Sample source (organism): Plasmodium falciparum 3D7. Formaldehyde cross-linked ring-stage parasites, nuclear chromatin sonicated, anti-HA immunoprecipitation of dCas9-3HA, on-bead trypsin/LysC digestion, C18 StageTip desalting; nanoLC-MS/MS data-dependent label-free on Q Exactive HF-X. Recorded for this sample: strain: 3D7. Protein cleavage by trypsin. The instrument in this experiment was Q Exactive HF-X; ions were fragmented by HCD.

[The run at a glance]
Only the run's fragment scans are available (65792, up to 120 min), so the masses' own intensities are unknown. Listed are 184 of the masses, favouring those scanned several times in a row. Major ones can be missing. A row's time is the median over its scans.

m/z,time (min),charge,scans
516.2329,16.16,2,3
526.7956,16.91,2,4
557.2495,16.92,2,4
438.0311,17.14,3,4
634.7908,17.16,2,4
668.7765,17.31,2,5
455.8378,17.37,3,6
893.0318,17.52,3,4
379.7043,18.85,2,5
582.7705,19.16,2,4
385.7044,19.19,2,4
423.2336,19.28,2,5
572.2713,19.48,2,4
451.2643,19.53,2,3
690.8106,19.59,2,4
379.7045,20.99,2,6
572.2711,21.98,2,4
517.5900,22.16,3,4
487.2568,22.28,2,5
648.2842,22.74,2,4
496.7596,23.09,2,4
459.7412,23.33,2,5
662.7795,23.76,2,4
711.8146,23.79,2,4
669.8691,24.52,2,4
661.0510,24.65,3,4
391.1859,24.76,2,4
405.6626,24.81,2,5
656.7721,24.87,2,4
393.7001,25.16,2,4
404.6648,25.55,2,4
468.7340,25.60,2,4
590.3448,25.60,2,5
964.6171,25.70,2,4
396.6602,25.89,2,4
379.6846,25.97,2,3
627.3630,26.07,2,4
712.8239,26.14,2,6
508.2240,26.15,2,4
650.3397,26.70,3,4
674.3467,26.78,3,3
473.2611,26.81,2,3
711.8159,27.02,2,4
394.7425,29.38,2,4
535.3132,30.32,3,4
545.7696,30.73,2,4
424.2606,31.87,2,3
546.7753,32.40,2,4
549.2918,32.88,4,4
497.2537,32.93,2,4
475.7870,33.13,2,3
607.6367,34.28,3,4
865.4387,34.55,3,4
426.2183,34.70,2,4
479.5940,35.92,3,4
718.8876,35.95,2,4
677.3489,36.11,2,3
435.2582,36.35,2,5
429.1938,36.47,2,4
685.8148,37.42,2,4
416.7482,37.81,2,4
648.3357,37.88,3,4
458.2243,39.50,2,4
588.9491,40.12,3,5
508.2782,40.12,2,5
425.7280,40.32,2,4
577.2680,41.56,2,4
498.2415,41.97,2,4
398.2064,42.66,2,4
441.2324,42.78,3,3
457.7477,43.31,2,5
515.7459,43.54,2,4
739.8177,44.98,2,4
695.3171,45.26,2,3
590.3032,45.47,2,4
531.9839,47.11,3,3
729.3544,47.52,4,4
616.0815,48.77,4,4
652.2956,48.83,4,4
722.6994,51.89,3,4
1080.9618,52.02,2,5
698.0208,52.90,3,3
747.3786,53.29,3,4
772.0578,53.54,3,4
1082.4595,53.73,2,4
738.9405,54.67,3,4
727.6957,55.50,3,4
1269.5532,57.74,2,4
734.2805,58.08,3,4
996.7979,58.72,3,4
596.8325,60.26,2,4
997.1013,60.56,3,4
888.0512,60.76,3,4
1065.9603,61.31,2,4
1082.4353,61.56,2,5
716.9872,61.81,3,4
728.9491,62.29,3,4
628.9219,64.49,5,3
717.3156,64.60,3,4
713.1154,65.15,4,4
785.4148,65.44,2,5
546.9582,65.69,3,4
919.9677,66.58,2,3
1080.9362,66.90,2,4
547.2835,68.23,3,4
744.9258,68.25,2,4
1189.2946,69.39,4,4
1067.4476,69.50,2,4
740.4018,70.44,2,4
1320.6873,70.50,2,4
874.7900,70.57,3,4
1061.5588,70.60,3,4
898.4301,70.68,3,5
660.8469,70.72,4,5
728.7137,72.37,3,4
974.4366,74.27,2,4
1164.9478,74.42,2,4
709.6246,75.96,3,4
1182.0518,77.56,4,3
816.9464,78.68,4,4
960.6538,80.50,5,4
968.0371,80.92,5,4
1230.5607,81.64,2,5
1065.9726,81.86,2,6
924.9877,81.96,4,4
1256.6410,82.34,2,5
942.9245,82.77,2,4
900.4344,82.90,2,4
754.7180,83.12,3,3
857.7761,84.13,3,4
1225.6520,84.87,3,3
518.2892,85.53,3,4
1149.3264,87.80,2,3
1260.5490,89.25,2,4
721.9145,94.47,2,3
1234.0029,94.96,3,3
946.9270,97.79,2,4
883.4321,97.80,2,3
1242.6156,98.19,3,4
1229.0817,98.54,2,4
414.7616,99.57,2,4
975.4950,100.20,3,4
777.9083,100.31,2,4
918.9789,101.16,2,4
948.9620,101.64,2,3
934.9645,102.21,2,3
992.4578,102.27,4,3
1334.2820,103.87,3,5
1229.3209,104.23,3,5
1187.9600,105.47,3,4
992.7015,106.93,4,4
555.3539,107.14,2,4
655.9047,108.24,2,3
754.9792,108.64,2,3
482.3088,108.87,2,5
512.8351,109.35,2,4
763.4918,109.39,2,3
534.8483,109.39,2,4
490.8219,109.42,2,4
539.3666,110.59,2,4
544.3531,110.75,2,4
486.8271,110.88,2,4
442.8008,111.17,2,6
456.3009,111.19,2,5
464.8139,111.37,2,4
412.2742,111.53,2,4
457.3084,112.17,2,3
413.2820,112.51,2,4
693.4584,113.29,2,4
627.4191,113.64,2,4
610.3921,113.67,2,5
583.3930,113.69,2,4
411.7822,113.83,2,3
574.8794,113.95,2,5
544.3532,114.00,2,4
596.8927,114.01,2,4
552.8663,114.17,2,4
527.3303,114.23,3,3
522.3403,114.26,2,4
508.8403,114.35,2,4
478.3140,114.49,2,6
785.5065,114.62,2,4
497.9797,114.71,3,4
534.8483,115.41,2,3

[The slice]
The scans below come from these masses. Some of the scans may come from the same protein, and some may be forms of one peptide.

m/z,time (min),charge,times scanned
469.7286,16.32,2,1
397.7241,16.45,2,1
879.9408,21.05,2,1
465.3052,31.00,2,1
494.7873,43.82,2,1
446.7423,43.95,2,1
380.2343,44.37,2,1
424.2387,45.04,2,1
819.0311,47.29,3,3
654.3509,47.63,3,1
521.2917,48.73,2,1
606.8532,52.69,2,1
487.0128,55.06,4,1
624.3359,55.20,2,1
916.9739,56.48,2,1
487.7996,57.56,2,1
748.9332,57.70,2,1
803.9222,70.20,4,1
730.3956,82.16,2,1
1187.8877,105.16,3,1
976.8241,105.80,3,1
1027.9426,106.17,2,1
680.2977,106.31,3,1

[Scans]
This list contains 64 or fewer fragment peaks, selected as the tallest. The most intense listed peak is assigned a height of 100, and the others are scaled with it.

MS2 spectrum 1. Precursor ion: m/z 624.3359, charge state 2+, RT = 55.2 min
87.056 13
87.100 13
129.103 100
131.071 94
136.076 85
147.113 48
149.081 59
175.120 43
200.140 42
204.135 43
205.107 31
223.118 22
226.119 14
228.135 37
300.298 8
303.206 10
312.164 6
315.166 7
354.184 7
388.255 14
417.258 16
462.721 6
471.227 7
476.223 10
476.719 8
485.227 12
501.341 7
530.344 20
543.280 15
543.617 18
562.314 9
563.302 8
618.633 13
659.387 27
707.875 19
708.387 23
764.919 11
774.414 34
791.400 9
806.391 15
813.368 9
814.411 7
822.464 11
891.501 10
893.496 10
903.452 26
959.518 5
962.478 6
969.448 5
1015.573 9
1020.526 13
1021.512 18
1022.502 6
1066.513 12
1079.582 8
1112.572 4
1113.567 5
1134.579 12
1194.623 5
Fragment assignments:
mz,ion
147.113,y1 +K
388.255,y3 +LQ
501.341,y4 +L
891.501,y7 +ENF
1020.526,y8 +E
1134.579,y9 +N
228.135,b2 +IN
129.103,y1-H2O
200.140,a2
87.056,imm(N)
Possible peptides: {"INEENFLLQK": "99%"}

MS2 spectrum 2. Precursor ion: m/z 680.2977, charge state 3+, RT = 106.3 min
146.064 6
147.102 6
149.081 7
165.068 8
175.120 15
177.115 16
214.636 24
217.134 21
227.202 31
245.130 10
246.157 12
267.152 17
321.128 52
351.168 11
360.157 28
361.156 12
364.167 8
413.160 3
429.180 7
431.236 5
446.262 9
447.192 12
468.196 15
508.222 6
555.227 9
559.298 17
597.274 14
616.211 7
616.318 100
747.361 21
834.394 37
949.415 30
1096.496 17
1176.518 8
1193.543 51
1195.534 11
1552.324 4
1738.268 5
Fragment assignments:
mz,ion
175.120,y1 +R
246.157,y2 +A
559.298,y5 +GQQ
616.318,y6 +G
747.361,y7 +M
834.394,y8 +S
949.415,y9 +D
1096.496,y10 +F
1193.543,y11 +P
597.274,y11 2+
321.128,b2 +(ac)-MF
468.196,b3 +F
555.227,b4 +S
1176.518,y11-NH3
146.064,a1
217.134,int FP-CO
245.130,int FP
360.157,int PFD
447.192,int PFDS
Possible peptides: {"(ac)-MFFSSGFPFDSMGGQQAR": "99%"}

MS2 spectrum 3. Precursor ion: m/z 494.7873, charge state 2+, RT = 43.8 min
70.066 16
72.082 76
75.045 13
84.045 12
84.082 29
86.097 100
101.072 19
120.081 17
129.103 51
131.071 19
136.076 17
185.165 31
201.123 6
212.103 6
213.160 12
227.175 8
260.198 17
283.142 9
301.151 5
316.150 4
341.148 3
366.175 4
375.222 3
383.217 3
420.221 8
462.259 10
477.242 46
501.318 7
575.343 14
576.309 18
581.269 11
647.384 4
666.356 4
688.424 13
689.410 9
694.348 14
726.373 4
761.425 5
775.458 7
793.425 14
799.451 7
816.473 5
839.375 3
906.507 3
Fragment assignments:
mz,ion
260.198,y2 +LK
375.222,y3 +D
462.259,y4 +S
575.343,y5 +L
688.424,y6 +I
816.473,y7 +Q
301.151,b3 +ATQ
129.103,y1-H2O
799.451,y7-NH3
283.142,b3-H2O
316.150,int LSD
84.045,imm(Q-NH3)
84.082,imm(K-NH3)
86.097,imm(L/I)
101.072,imm(Q)
Possible peptides: {"ATQILSDLK": "99%"}

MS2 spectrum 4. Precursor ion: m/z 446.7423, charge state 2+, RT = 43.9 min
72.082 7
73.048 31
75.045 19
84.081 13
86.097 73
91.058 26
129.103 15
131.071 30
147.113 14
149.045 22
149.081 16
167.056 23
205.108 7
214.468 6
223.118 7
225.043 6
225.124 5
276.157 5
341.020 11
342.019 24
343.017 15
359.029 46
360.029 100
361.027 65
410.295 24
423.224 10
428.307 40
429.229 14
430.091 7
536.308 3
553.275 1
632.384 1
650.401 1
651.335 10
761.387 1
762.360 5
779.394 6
Fragment assignments:
mz,ion
147.113,y1 +K
276.157,y2 +E
423.224,y3 +F
536.308,y4 +I
651.335,y5 +D
779.394,y6 +Q
129.103,y1-H2O
761.387,y6-H2O
762.360,y6-NH3
225.124,b2-NH3
84.081,imm(K-NH3)
86.097,imm(L/I)
Possible peptides: {"LQDIFEK": "95%"}

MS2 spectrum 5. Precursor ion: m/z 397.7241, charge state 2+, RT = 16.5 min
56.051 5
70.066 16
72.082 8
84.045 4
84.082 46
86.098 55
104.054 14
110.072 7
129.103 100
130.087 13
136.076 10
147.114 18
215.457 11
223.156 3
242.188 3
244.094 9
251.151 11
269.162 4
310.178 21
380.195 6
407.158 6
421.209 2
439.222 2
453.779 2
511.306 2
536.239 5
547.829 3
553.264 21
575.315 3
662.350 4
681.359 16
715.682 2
Fragment assignments:
mz,ion
147.114,y1 +K
439.222,y3 +YE
553.264,y5 +GG
681.359,y6 +K
242.188,b2 +LK
129.103,y1-H2O
130.087,y1-NH3
421.209,y3-H2O
536.239,y5-NH3
407.158,int GGYE
84.045,imm(E-H2O)
84.082,imm(K-NH3)
86.098,imm(L/I)
136.076,imm(Y)
Possible peptides: {"LKGGYEK": "65%"}

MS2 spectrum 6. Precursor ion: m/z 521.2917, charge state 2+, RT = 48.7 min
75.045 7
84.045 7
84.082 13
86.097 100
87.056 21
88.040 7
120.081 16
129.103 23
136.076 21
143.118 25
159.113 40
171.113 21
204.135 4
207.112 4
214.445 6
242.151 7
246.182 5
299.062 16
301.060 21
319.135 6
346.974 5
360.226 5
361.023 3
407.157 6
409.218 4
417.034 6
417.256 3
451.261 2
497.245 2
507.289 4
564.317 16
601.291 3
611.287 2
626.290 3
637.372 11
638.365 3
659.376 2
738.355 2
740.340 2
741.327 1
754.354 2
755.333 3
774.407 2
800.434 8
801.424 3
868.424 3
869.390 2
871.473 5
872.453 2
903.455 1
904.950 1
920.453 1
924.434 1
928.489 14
Fragment assignments:
mz,ion
451.261,y3 +IYR
637.372,y5 +SV
800.434,y6 +Y
871.473,y7 +A
928.489,y8 +G
171.113,b2 +IG
242.151,b3 +A
143.118,a2
86.097,imm(L/I)
136.076,imm(Y)
Possible peptides: {"IGAYSVIYR": "98%"}

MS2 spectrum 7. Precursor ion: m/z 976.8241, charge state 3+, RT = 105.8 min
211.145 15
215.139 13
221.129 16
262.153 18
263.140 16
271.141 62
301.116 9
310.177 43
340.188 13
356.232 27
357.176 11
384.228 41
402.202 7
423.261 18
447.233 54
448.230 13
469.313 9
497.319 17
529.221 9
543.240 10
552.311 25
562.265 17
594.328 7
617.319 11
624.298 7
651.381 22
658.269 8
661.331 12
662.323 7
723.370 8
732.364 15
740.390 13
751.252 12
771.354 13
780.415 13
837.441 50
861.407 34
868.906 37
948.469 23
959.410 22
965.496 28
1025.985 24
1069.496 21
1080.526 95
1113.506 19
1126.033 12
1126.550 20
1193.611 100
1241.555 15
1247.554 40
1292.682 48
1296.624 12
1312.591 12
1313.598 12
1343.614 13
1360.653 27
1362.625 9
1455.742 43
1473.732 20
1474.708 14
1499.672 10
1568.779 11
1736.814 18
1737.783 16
Fragment assignments:
mz,ion
310.177,y2 +YK
423.261,y3 +I
552.311,y4 +E
651.381,y5 +V
780.415,y6 +E
837.441,y7 +G
965.496,y8 +Q
1080.526,y9 +D
1193.611,y10 +I
1292.682,y11 +V
1455.742,y12 +Y
271.141,b3 +GVN
384.228,b4 +I
497.319,b5 +I
740.390,b7 +NE
1247.554,b12
1360.653,b13 +L
1473.732,b14 +L
948.469,y8-NH3
594.328,b6-NH3
723.370,b7-NH3
1343.614,b13-NH3
356.232,a4
469.313,a5
263.140,int YV
301.116,int NEG
357.176,int INE
Possible peptides: {"GVNIINEGDYGDLLYVIDQGEVEIYK": "99%"}

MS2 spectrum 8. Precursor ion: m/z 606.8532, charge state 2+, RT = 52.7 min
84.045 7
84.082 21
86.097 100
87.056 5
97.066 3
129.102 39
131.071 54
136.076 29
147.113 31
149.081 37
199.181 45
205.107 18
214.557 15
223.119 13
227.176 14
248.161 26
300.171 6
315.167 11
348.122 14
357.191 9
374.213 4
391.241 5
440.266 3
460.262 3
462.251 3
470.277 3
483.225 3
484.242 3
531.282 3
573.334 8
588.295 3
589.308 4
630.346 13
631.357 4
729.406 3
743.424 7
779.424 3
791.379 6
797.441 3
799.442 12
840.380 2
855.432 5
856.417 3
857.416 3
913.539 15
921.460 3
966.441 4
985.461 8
Fragment assignments:
mz,ion
147.113,y1 +K
630.346,y5
743.424,y6 +L
913.539,y8 +GL
300.171,b2 +LW
357.191,b3 +G
470.277,b4 +L
129.102,y1-H2O
484.242,int PEEK
84.045,imm(E-H2O)
84.082,imm(K-NH3)
86.097,imm(L/I)
Possible peptides: {"LWGLLPEEKK": "95%"}

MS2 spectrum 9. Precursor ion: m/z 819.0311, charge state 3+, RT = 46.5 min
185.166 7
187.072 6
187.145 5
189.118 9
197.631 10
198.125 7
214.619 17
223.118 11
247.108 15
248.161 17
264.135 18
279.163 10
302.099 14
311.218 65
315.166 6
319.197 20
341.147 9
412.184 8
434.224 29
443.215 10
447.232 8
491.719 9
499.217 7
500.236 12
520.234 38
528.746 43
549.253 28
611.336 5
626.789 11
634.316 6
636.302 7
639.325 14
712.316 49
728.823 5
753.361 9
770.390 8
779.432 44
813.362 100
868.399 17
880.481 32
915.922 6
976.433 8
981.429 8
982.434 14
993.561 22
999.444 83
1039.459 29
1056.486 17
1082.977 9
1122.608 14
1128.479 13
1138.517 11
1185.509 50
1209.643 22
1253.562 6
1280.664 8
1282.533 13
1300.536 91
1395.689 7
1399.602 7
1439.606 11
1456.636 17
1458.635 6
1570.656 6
Fragment assignments: no ion series assigned
Possible peptides: unknown

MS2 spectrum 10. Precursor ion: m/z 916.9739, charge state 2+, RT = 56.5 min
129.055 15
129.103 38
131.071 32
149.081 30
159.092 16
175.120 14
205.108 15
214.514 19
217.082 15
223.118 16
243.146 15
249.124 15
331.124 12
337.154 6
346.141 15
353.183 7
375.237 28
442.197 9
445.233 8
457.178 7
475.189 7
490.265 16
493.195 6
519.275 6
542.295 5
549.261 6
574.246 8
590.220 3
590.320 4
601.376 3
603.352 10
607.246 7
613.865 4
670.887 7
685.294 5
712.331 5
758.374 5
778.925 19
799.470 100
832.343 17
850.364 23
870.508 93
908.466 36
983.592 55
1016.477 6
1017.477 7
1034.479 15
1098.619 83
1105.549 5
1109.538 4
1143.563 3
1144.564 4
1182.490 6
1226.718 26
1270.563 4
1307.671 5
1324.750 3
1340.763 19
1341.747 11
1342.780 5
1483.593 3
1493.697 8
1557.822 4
Fragment assignments:
mz,ion
175.120,y1 +R
375.237,y3 +VT
490.265,y4 +D
603.352,y5 +I
799.470,y7 +PV
870.508,y8 +A
983.592,y9 +I
1098.619,y10 +D
1226.718,y11 +K
613.865,y11 2+
1340.763,y12 +N
670.887,y12 2+
778.925,y14 2+ +SE
493.195,b4
607.246,b5 +N
850.364,b7 +KD
1034.479,b9 +IA
346.141,b3-H2O
475.189,b4-H2O
590.220,b5-NH3
832.343,b7-H2O
1016.477,b9-H2O
249.124,a2
908.466,precursor-NH3 2+
217.082,int SE
243.146,int NK
331.124,int SEN
1017.477,b9-H2O 13C
Possible peptides: {"EFSENKDIAPVIDVTR": "99%"}

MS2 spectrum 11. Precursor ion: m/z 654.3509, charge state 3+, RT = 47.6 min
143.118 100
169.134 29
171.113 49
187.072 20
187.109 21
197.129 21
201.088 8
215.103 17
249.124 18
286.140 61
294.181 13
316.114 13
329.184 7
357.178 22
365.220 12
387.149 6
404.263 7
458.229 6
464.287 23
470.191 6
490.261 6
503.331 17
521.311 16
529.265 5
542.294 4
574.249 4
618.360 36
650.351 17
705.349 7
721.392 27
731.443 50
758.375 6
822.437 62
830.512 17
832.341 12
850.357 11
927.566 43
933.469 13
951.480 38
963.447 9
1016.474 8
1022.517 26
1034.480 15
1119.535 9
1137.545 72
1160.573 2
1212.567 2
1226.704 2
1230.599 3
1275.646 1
Relative to scan 10, this peptide measures about 128.10 Da heavier. Recurring here: scan 10's b7 and b9. Shifted by that mass: that scan's y3 to 503.331 (y4 here), y4 to 618.360 (y5 here), y5 to 731.443 (y6 here), y7 to 927.566 (y8 here), y10 to 1226.704 (y11 here).
Fragment assignments:
mz,ion
404.263,y3 +TRK
503.331,y4 +V
618.360,y5 +D
731.443,y6 +I
830.512,y7 +V
927.566,y8 +P
464.287,y8 2+
1226.704,y11 +DIA
850.357,b7
963.447,b8 +I
1034.480,b9 +A
1230.599,b11 +PV
1016.474,b9-H2O
249.124,a2
Possible peptides: {"EFSENKDIAPVIDVTRK": "99%"}

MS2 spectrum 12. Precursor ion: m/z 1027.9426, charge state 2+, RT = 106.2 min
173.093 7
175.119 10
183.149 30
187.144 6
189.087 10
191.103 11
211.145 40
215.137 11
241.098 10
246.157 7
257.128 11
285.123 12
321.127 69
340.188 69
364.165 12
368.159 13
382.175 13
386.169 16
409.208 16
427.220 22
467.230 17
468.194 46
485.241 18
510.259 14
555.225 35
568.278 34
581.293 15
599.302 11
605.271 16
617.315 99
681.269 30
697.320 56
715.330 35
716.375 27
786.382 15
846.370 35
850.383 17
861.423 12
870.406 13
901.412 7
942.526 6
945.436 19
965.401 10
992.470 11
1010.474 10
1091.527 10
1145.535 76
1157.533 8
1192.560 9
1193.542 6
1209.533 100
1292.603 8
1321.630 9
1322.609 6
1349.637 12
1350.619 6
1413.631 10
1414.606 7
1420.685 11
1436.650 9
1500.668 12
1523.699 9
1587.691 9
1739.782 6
Relative to scan 2, the neutral mass is about 16.00 Da heavier. Recurring here: scan 2's b2, b3, b4, y1 and y2. Moved by the same mass, divided by the ion's charge: scan 2's y8 to 850.383, y9 to 965.401, y11 to 1209.533, y11 2+ to 605.271.
Fragment assignments:
mz,ion
175.119,y1 +R
246.157,y2 +A
850.383,y8
965.401,y9 +D
1209.533,y11 +PF
605.271,y11 2+
1413.631,y13 +GF
1500.668,y14 +S
1587.691,y15 +S
321.127,b2 +(ac)-MF
468.194,b3 +F
555.225,b4 +S
485.241,y4-NH3
786.382,y8-CH4SO
901.412,y9-CH4SO
1145.535,y11-CH4SO
1292.603,y12-CH4SO
1436.650,y14-CH4SO
1523.699,y15-CH4SO
681.269,b6-H2O
364.165,int FFS-H2O
382.175,int FFS
Possible peptides: {"(ac)-MFFSSGFPFDSM(ox)GGQQAR": "99%"}

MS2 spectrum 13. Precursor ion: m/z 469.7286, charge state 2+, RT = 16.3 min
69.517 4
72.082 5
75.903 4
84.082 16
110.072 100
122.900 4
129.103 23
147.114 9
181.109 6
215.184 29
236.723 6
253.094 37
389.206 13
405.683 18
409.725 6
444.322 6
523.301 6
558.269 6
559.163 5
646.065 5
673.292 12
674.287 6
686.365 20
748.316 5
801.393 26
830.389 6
Fragment assignments:
mz,ion
147.114,y1 +K
523.301,y4 +YGR
686.365,y5 +Y
801.393,y6 +D
253.094,b2 +HD
129.103,y1-H2O
84.082,imm(K-NH3)
110.072,imm(H)
Possible peptides: {"HDYYGRK": "98%"}

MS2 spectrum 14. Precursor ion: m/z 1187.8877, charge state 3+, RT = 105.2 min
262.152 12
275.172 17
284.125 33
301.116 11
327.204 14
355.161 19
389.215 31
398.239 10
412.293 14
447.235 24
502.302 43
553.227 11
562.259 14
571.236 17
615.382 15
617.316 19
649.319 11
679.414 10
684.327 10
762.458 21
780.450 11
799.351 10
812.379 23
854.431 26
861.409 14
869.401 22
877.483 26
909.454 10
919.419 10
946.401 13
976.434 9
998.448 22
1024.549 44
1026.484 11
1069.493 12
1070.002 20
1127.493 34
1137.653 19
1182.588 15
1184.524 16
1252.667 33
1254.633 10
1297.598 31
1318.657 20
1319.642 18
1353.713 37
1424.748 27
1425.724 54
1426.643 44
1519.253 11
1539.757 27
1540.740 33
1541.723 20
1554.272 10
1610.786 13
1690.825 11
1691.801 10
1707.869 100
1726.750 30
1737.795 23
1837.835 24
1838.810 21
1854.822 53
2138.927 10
Fragment assignments:
mz,ion
275.172,y3 +AGK
389.215,y4 +N
502.302,y5 +L
615.382,y6 +I
762.458,y7 +F
877.483,y8 +D
1024.549,y9 +F
1252.667,y11 +DL
1353.713,y12 +T
1424.748,y13 +A
1539.757,y14 +D
1610.786,y15 +A
1707.869,y16 +P
854.431,y16 2+
649.319,b5
812.379,b6 +Y
869.401,b7 +G
998.448,b8 +E
1127.493,b9 +E
1184.524,b10 +G
1297.598,b11 +L
1426.643,b12 +E
799.351,b14 2+ +NG
1726.750,b15 +E
1854.822,b16 +Q
976.434,b17 2+ +P
1690.825,y16-NH3
909.454,y17-H2O 2+
284.125,int PAD
301.116,int ENG
355.161,int EQP
571.236,int PADATD
Possible peptides: {"KLYDEYGEEGLENGEQPADATDLFDFILNAGK": "99%"}

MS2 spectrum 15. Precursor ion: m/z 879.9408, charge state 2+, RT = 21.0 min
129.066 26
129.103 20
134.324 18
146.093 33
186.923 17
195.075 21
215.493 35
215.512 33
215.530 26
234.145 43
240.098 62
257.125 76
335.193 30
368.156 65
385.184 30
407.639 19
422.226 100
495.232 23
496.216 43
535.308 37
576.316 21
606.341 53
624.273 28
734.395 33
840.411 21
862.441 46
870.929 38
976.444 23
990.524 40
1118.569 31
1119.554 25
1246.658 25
Fragment assignments:
mz,ion
234.145,y2 +SK
335.193,y3 +T
422.226,y4 +S
535.308,y5 +L
606.341,y6 +A
734.395,y7 +Q
990.524,y9 +QQ
1118.569,y10 +Q
1246.658,y11 +Q
257.125,b2 +QQ
385.184,b3 +Q
129.103,y1-H2O
240.098,b2-NH3
368.156,b3-NH3
495.232,b4-H2O
496.216,b4-NH3
624.273,b5-NH3
870.929,precursor-H2O 2+
Possible peptides: {"QQQQQQQQQALSTSK": "99%"}

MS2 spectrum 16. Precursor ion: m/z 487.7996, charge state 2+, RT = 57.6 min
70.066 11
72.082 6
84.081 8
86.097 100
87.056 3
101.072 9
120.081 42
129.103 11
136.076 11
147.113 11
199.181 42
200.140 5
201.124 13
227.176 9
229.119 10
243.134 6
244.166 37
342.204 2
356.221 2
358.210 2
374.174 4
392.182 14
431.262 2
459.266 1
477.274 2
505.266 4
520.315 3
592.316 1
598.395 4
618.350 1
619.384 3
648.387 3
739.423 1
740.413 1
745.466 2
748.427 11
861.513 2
Fragment assignments:
mz,ion
147.113,y1 +K
244.166,y2 +P
520.315,y4 +YI
619.384,y5 +V
748.427,y6 +E
861.513,y7 +I
431.262,y7 2+
227.176,b2 +II
356.221,b3 +E
618.350,b5 +VY
129.103,y1-H2O
199.181,a2
201.124,int EV-CO
229.119,int EV
243.134,int IE
342.204,int IEV
374.174,int EVY-H2O
392.182,int EVY
505.266,int IEVY
70.066,imm(P)
72.082,imm(V)
84.081,imm(K-NH3)
86.097,imm(L/I)
136.076,imm(Y)
Possible peptides: {"IIEVYIPK": "99%"}

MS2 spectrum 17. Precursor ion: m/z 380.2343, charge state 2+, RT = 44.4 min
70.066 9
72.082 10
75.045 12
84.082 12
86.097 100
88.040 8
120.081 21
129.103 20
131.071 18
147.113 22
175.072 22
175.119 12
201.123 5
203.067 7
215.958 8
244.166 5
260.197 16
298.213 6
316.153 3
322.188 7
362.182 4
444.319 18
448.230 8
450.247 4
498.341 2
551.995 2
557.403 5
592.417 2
Fragment assignments:
mz,ion
147.113,y1 +K
260.197,y2 +I
444.319,y4 +AI
557.403,y5 +I
203.067,b2 +DS
316.153,b3 +I
129.103,y1-H2O
88.040,a1
175.072,a2
201.123,int SI
298.213,int IAI
84.082,imm(K-NH3)
86.097,imm(L/I)
Possible peptides: {"DSIAIIK": "90%"}

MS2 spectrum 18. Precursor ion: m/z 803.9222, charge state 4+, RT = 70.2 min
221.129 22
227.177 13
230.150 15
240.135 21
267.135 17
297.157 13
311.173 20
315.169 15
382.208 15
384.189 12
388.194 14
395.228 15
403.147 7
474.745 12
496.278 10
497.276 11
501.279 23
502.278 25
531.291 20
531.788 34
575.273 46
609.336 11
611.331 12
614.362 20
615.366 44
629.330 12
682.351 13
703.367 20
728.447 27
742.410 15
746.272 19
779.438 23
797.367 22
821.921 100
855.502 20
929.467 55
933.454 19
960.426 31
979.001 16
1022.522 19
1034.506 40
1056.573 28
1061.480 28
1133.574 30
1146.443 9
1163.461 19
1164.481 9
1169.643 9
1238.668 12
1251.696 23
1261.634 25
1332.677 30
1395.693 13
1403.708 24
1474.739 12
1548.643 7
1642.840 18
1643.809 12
Fragment assignments:
mz,ion
575.273,y5
703.367,y6 +K
933.454,y8 +TE
1034.506,y9 +T
1133.574,y10 +V
1261.634,y11 +Q
1332.677,y12 +A
1403.708,y13 +A
1474.739,y14 +A
1642.840,y16 +PA
821.921,y16 2+
929.467,y19 2+ +GSA
979.001,y20 2+ +V
1022.522,y21 2+ +S
629.330,b6
315.169,b6 2+
742.410,b7 +L
855.502,b8 +L
1056.573,b10 +SN
1169.643,b11 +L
1238.668,b12-H2O
227.177,int LL
240.135,int APA
311.173,int APAA
382.208,int PAAAA
Possible peptides: {"GKDIQSLLSNLSVGSAPAAAAQVTTEKPSEDK": "99%"}

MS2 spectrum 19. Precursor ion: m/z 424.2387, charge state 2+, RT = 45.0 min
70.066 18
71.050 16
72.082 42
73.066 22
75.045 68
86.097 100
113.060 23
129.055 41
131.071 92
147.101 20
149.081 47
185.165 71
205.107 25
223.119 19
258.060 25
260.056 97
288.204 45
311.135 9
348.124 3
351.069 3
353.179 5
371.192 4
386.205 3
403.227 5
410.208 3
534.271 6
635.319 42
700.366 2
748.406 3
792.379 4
Fragment assignments:
mz,ion
288.204,y2 +LR
403.227,y3 +D
534.271,y4 +M
635.319,y5 +T
748.406,y6 +I
386.205,y3-NH3
185.165,a2
348.124,int TMD
72.082,imm(V)
86.097,imm(L/I)
Possible peptides: {"VITMDLR": "99%"}

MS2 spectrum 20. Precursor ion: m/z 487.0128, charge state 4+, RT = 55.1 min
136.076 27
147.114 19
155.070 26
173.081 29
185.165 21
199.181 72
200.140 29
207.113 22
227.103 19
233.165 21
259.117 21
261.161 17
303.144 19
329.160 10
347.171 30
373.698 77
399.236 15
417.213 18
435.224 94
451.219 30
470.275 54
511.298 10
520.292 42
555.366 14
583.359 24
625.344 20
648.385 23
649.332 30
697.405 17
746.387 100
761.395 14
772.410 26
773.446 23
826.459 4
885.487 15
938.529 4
Fragment assignments:
mz,ion
147.114,y1 +K
511.298,y4 +HLN
625.344,y5 +N
772.410,y6 +F
885.487,y7 +L
399.236,b3 +IRE
470.275,b4 +A
583.359,b5 +L
697.405,b6 +N
555.366,a5
Possible peptides: {"IREALNESFLFNHLNK": "99%"}

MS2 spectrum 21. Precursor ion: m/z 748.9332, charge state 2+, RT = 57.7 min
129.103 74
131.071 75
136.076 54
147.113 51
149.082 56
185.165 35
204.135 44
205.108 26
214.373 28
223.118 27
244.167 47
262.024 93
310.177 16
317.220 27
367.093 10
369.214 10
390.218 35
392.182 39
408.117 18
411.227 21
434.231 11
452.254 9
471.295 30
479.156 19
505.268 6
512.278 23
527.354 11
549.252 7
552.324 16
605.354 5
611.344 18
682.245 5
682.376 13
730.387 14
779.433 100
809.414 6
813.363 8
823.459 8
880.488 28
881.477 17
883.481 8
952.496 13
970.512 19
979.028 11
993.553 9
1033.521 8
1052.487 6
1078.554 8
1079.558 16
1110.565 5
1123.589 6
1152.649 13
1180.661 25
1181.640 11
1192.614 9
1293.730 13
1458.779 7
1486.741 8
Fragment assignments:
mz,ion
147.113,y1 +K
204.135,y2 +G
317.220,y3 +L
527.354,y5 +PI
552.324,b5
883.481,b8 +PFS
970.512,b9 +S
1180.661,b11 +PI
1293.730,b12 +L
129.103,y1-H2O
779.433,b7-NH3
390.218,b7-NH3 2+
952.496,b9-H2O
1152.649,a11
Possible peptides: {"RAPLNPFSSPILGK": "90%"}

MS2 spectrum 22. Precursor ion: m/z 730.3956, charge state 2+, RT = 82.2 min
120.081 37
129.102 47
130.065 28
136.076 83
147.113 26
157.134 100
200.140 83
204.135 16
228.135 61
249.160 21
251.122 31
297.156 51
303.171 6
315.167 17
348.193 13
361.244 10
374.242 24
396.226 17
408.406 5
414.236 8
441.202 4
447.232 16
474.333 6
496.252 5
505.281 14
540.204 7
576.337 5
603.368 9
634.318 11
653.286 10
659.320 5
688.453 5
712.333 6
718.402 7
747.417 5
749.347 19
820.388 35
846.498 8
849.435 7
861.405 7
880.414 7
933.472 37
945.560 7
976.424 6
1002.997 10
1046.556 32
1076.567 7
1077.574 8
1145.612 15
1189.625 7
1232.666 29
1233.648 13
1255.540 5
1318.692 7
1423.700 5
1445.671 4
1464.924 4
Fragment assignments:
mz,ion
147.113,y1 +K
204.135,y2 +G
374.242,y4 +GL
505.281,y5 +M
634.318,y6 +E
749.347,y7 +D
820.388,y8 +A
933.472,y9 +L
1046.556,y10 +L
1232.666,y12 +SV
228.135,b2 +NL
315.167,b3 +S
414.236,b4 +V
129.102,y1-H2O
297.156,b3-H2O
396.226,b4-H2O
200.140,a2
Possible peptides: {"NLSVLLADEMGLGK": "99%"}

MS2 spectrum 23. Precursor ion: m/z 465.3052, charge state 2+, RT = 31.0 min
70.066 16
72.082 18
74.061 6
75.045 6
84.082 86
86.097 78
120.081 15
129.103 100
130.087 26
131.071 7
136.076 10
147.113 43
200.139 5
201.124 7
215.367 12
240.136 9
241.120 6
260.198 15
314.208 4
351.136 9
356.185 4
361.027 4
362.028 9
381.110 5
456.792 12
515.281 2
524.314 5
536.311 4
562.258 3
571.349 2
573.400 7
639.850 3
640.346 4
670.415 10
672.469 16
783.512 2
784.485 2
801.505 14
Fragment assignments:
mz,ion
147.113,y1 +K
260.198,y2 +L
573.400,y5 +LTV
672.469,y6 +V
801.505,y7 +E
571.349,b5
670.415,b6 +V
129.103,y1-H2O
130.087,y1-NH3
784.485,y7-NH3
240.136,b2-H2O
241.120,b2-NH3
456.792,precursor-NH3 2+
201.124,int TV
314.208,int VLT
72.082,imm(V)
74.061,imm(T)
84.082,imm(K-NH3)
86.097,imm(L/I)
Possible peptides: {"KEVLTVLK": "99%"}

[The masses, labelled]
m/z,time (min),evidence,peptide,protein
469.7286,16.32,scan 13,HDYYGRK,"Transformer-2 protein homolog beta, putative (Q8IK12)"
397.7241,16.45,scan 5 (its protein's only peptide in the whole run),LKGGYEK (uncertain),"Erythrocyte membrane protein 1, PfEMP1 (Q8I520), if the peptide is right (rests on one peptide)"
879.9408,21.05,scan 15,QQQQQQQQQALSTSK,"Chromodomain-helicase-DNA-binding protein 1 homolog, putative (Q8IJG6)"
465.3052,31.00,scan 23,KEVLTVLK,cAMP-dependent protein kinase regulatory subunit (Q7KQK0)
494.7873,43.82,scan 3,ATQILSDLK,"Selenide water dikinase, putative (Q8I348)"
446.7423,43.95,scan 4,LQDIFEK,"Transformer-2 protein homolog beta, putative (Q8IK12)"
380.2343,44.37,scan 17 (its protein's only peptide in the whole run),DSIAIIK,Basal complex protein BCP1 (Q8ILA2) (rests on one peptide)
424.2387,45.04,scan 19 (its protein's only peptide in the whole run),VITMDLR,"Alpha/beta hydrolase, putative (C6S3G2) (rests on one peptide)"
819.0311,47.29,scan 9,no label,-
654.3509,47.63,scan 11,EFSENKDIAPVIDVTRK,"60S ribosomal protein L27a, putative (C6KT23)"
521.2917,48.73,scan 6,IGAYSVIYR,"Splicing factor 3B subunit 1, putative (O77327)"
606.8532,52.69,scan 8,LWGLLPEEKK,"60S ribosomal protein L27a, putative (C6KT23)"
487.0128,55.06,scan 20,IREALNESFLFNHLNK,cAMP-dependent protein kinase regulatory subunit (Q7KQK0)
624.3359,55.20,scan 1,INEENFLLQK,"High mobility group protein B3, putative (Q8I5Y7)"
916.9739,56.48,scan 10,EFSENKDIAPVIDVTR,"60S ribosomal protein L27a, putative (C6KT23)"
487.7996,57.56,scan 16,IIEVYIPK,"HSP40, subfamily A (Q8IL88)"
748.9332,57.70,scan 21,RAPLNPFSSPILGK,Rhomboid-like protease (Q8I433)
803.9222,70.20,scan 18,GKDIQSLLSNLSVGSAPAAAAQVTTEKPSEDK,"60S acidic ribosomal protein P1, putative (Q8IIX0)"
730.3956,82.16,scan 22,NLSVLLADEMGLGK,"Chromodomain-helicase-DNA-binding protein 1 homolog, putative (Q8IJG6)"
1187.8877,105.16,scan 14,KLYDEYGEEGLENGEQPADATDLFDFILNAGK,"HSP40, subfamily A (Q8IL88)"
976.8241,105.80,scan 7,GVNIINEGDYGDLLYVIDQGEVEIYK,cAMP-dependent protein kinase regulatory subunit (Q7KQK0)
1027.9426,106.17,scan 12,(ac)-MFFSSGFPFDSM(ox)GGQQAR,"HSP40, subfamily A (Q8IL88)"
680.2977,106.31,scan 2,(ac)-MFFSSGFPFDSMGGQQAR,"HSP40, subfamily A (Q8IL88)"

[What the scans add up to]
- Scans 2, 12, 14 and 16: 3 peptides of HSP40, subfamily A (PF3D7_1437900, Q8IL88). These scans cover residues 1-18, 82-113 and 221-228 of its 424 residues.
- Scans 4 and 13: 2 peptides of Transformer-2 protein homolog beta, putative (PF3D7_1002400.1, Q8IK12). These scans cover residues 36-42 and 123-129 of its 248 residues.
- Scans 7, 20 and 23: 3 peptides of cAMP-dependent protein kinase regulatory subunit (PF3D7_1223100, Q7KQK0). These scans cover residues 180-195, 213-238 and 245-252 of its 441 residues.
- Scans 8, 10 and 11: 3 peptides of 60S ribosomal protein L27a, putative (PF3D7_0618300, C6KT23). These scans cover residues 78-87 and 89-105 of its 148 residues.
- Scans 15 and 22: 2 peptides of Chromodomain-helicase-DNA-binding protein 1 homolog, putative (PF3D7_1023900, Q8IJG6). These scans cover residues 790-804 and 1314-1327 of its 3328 residues.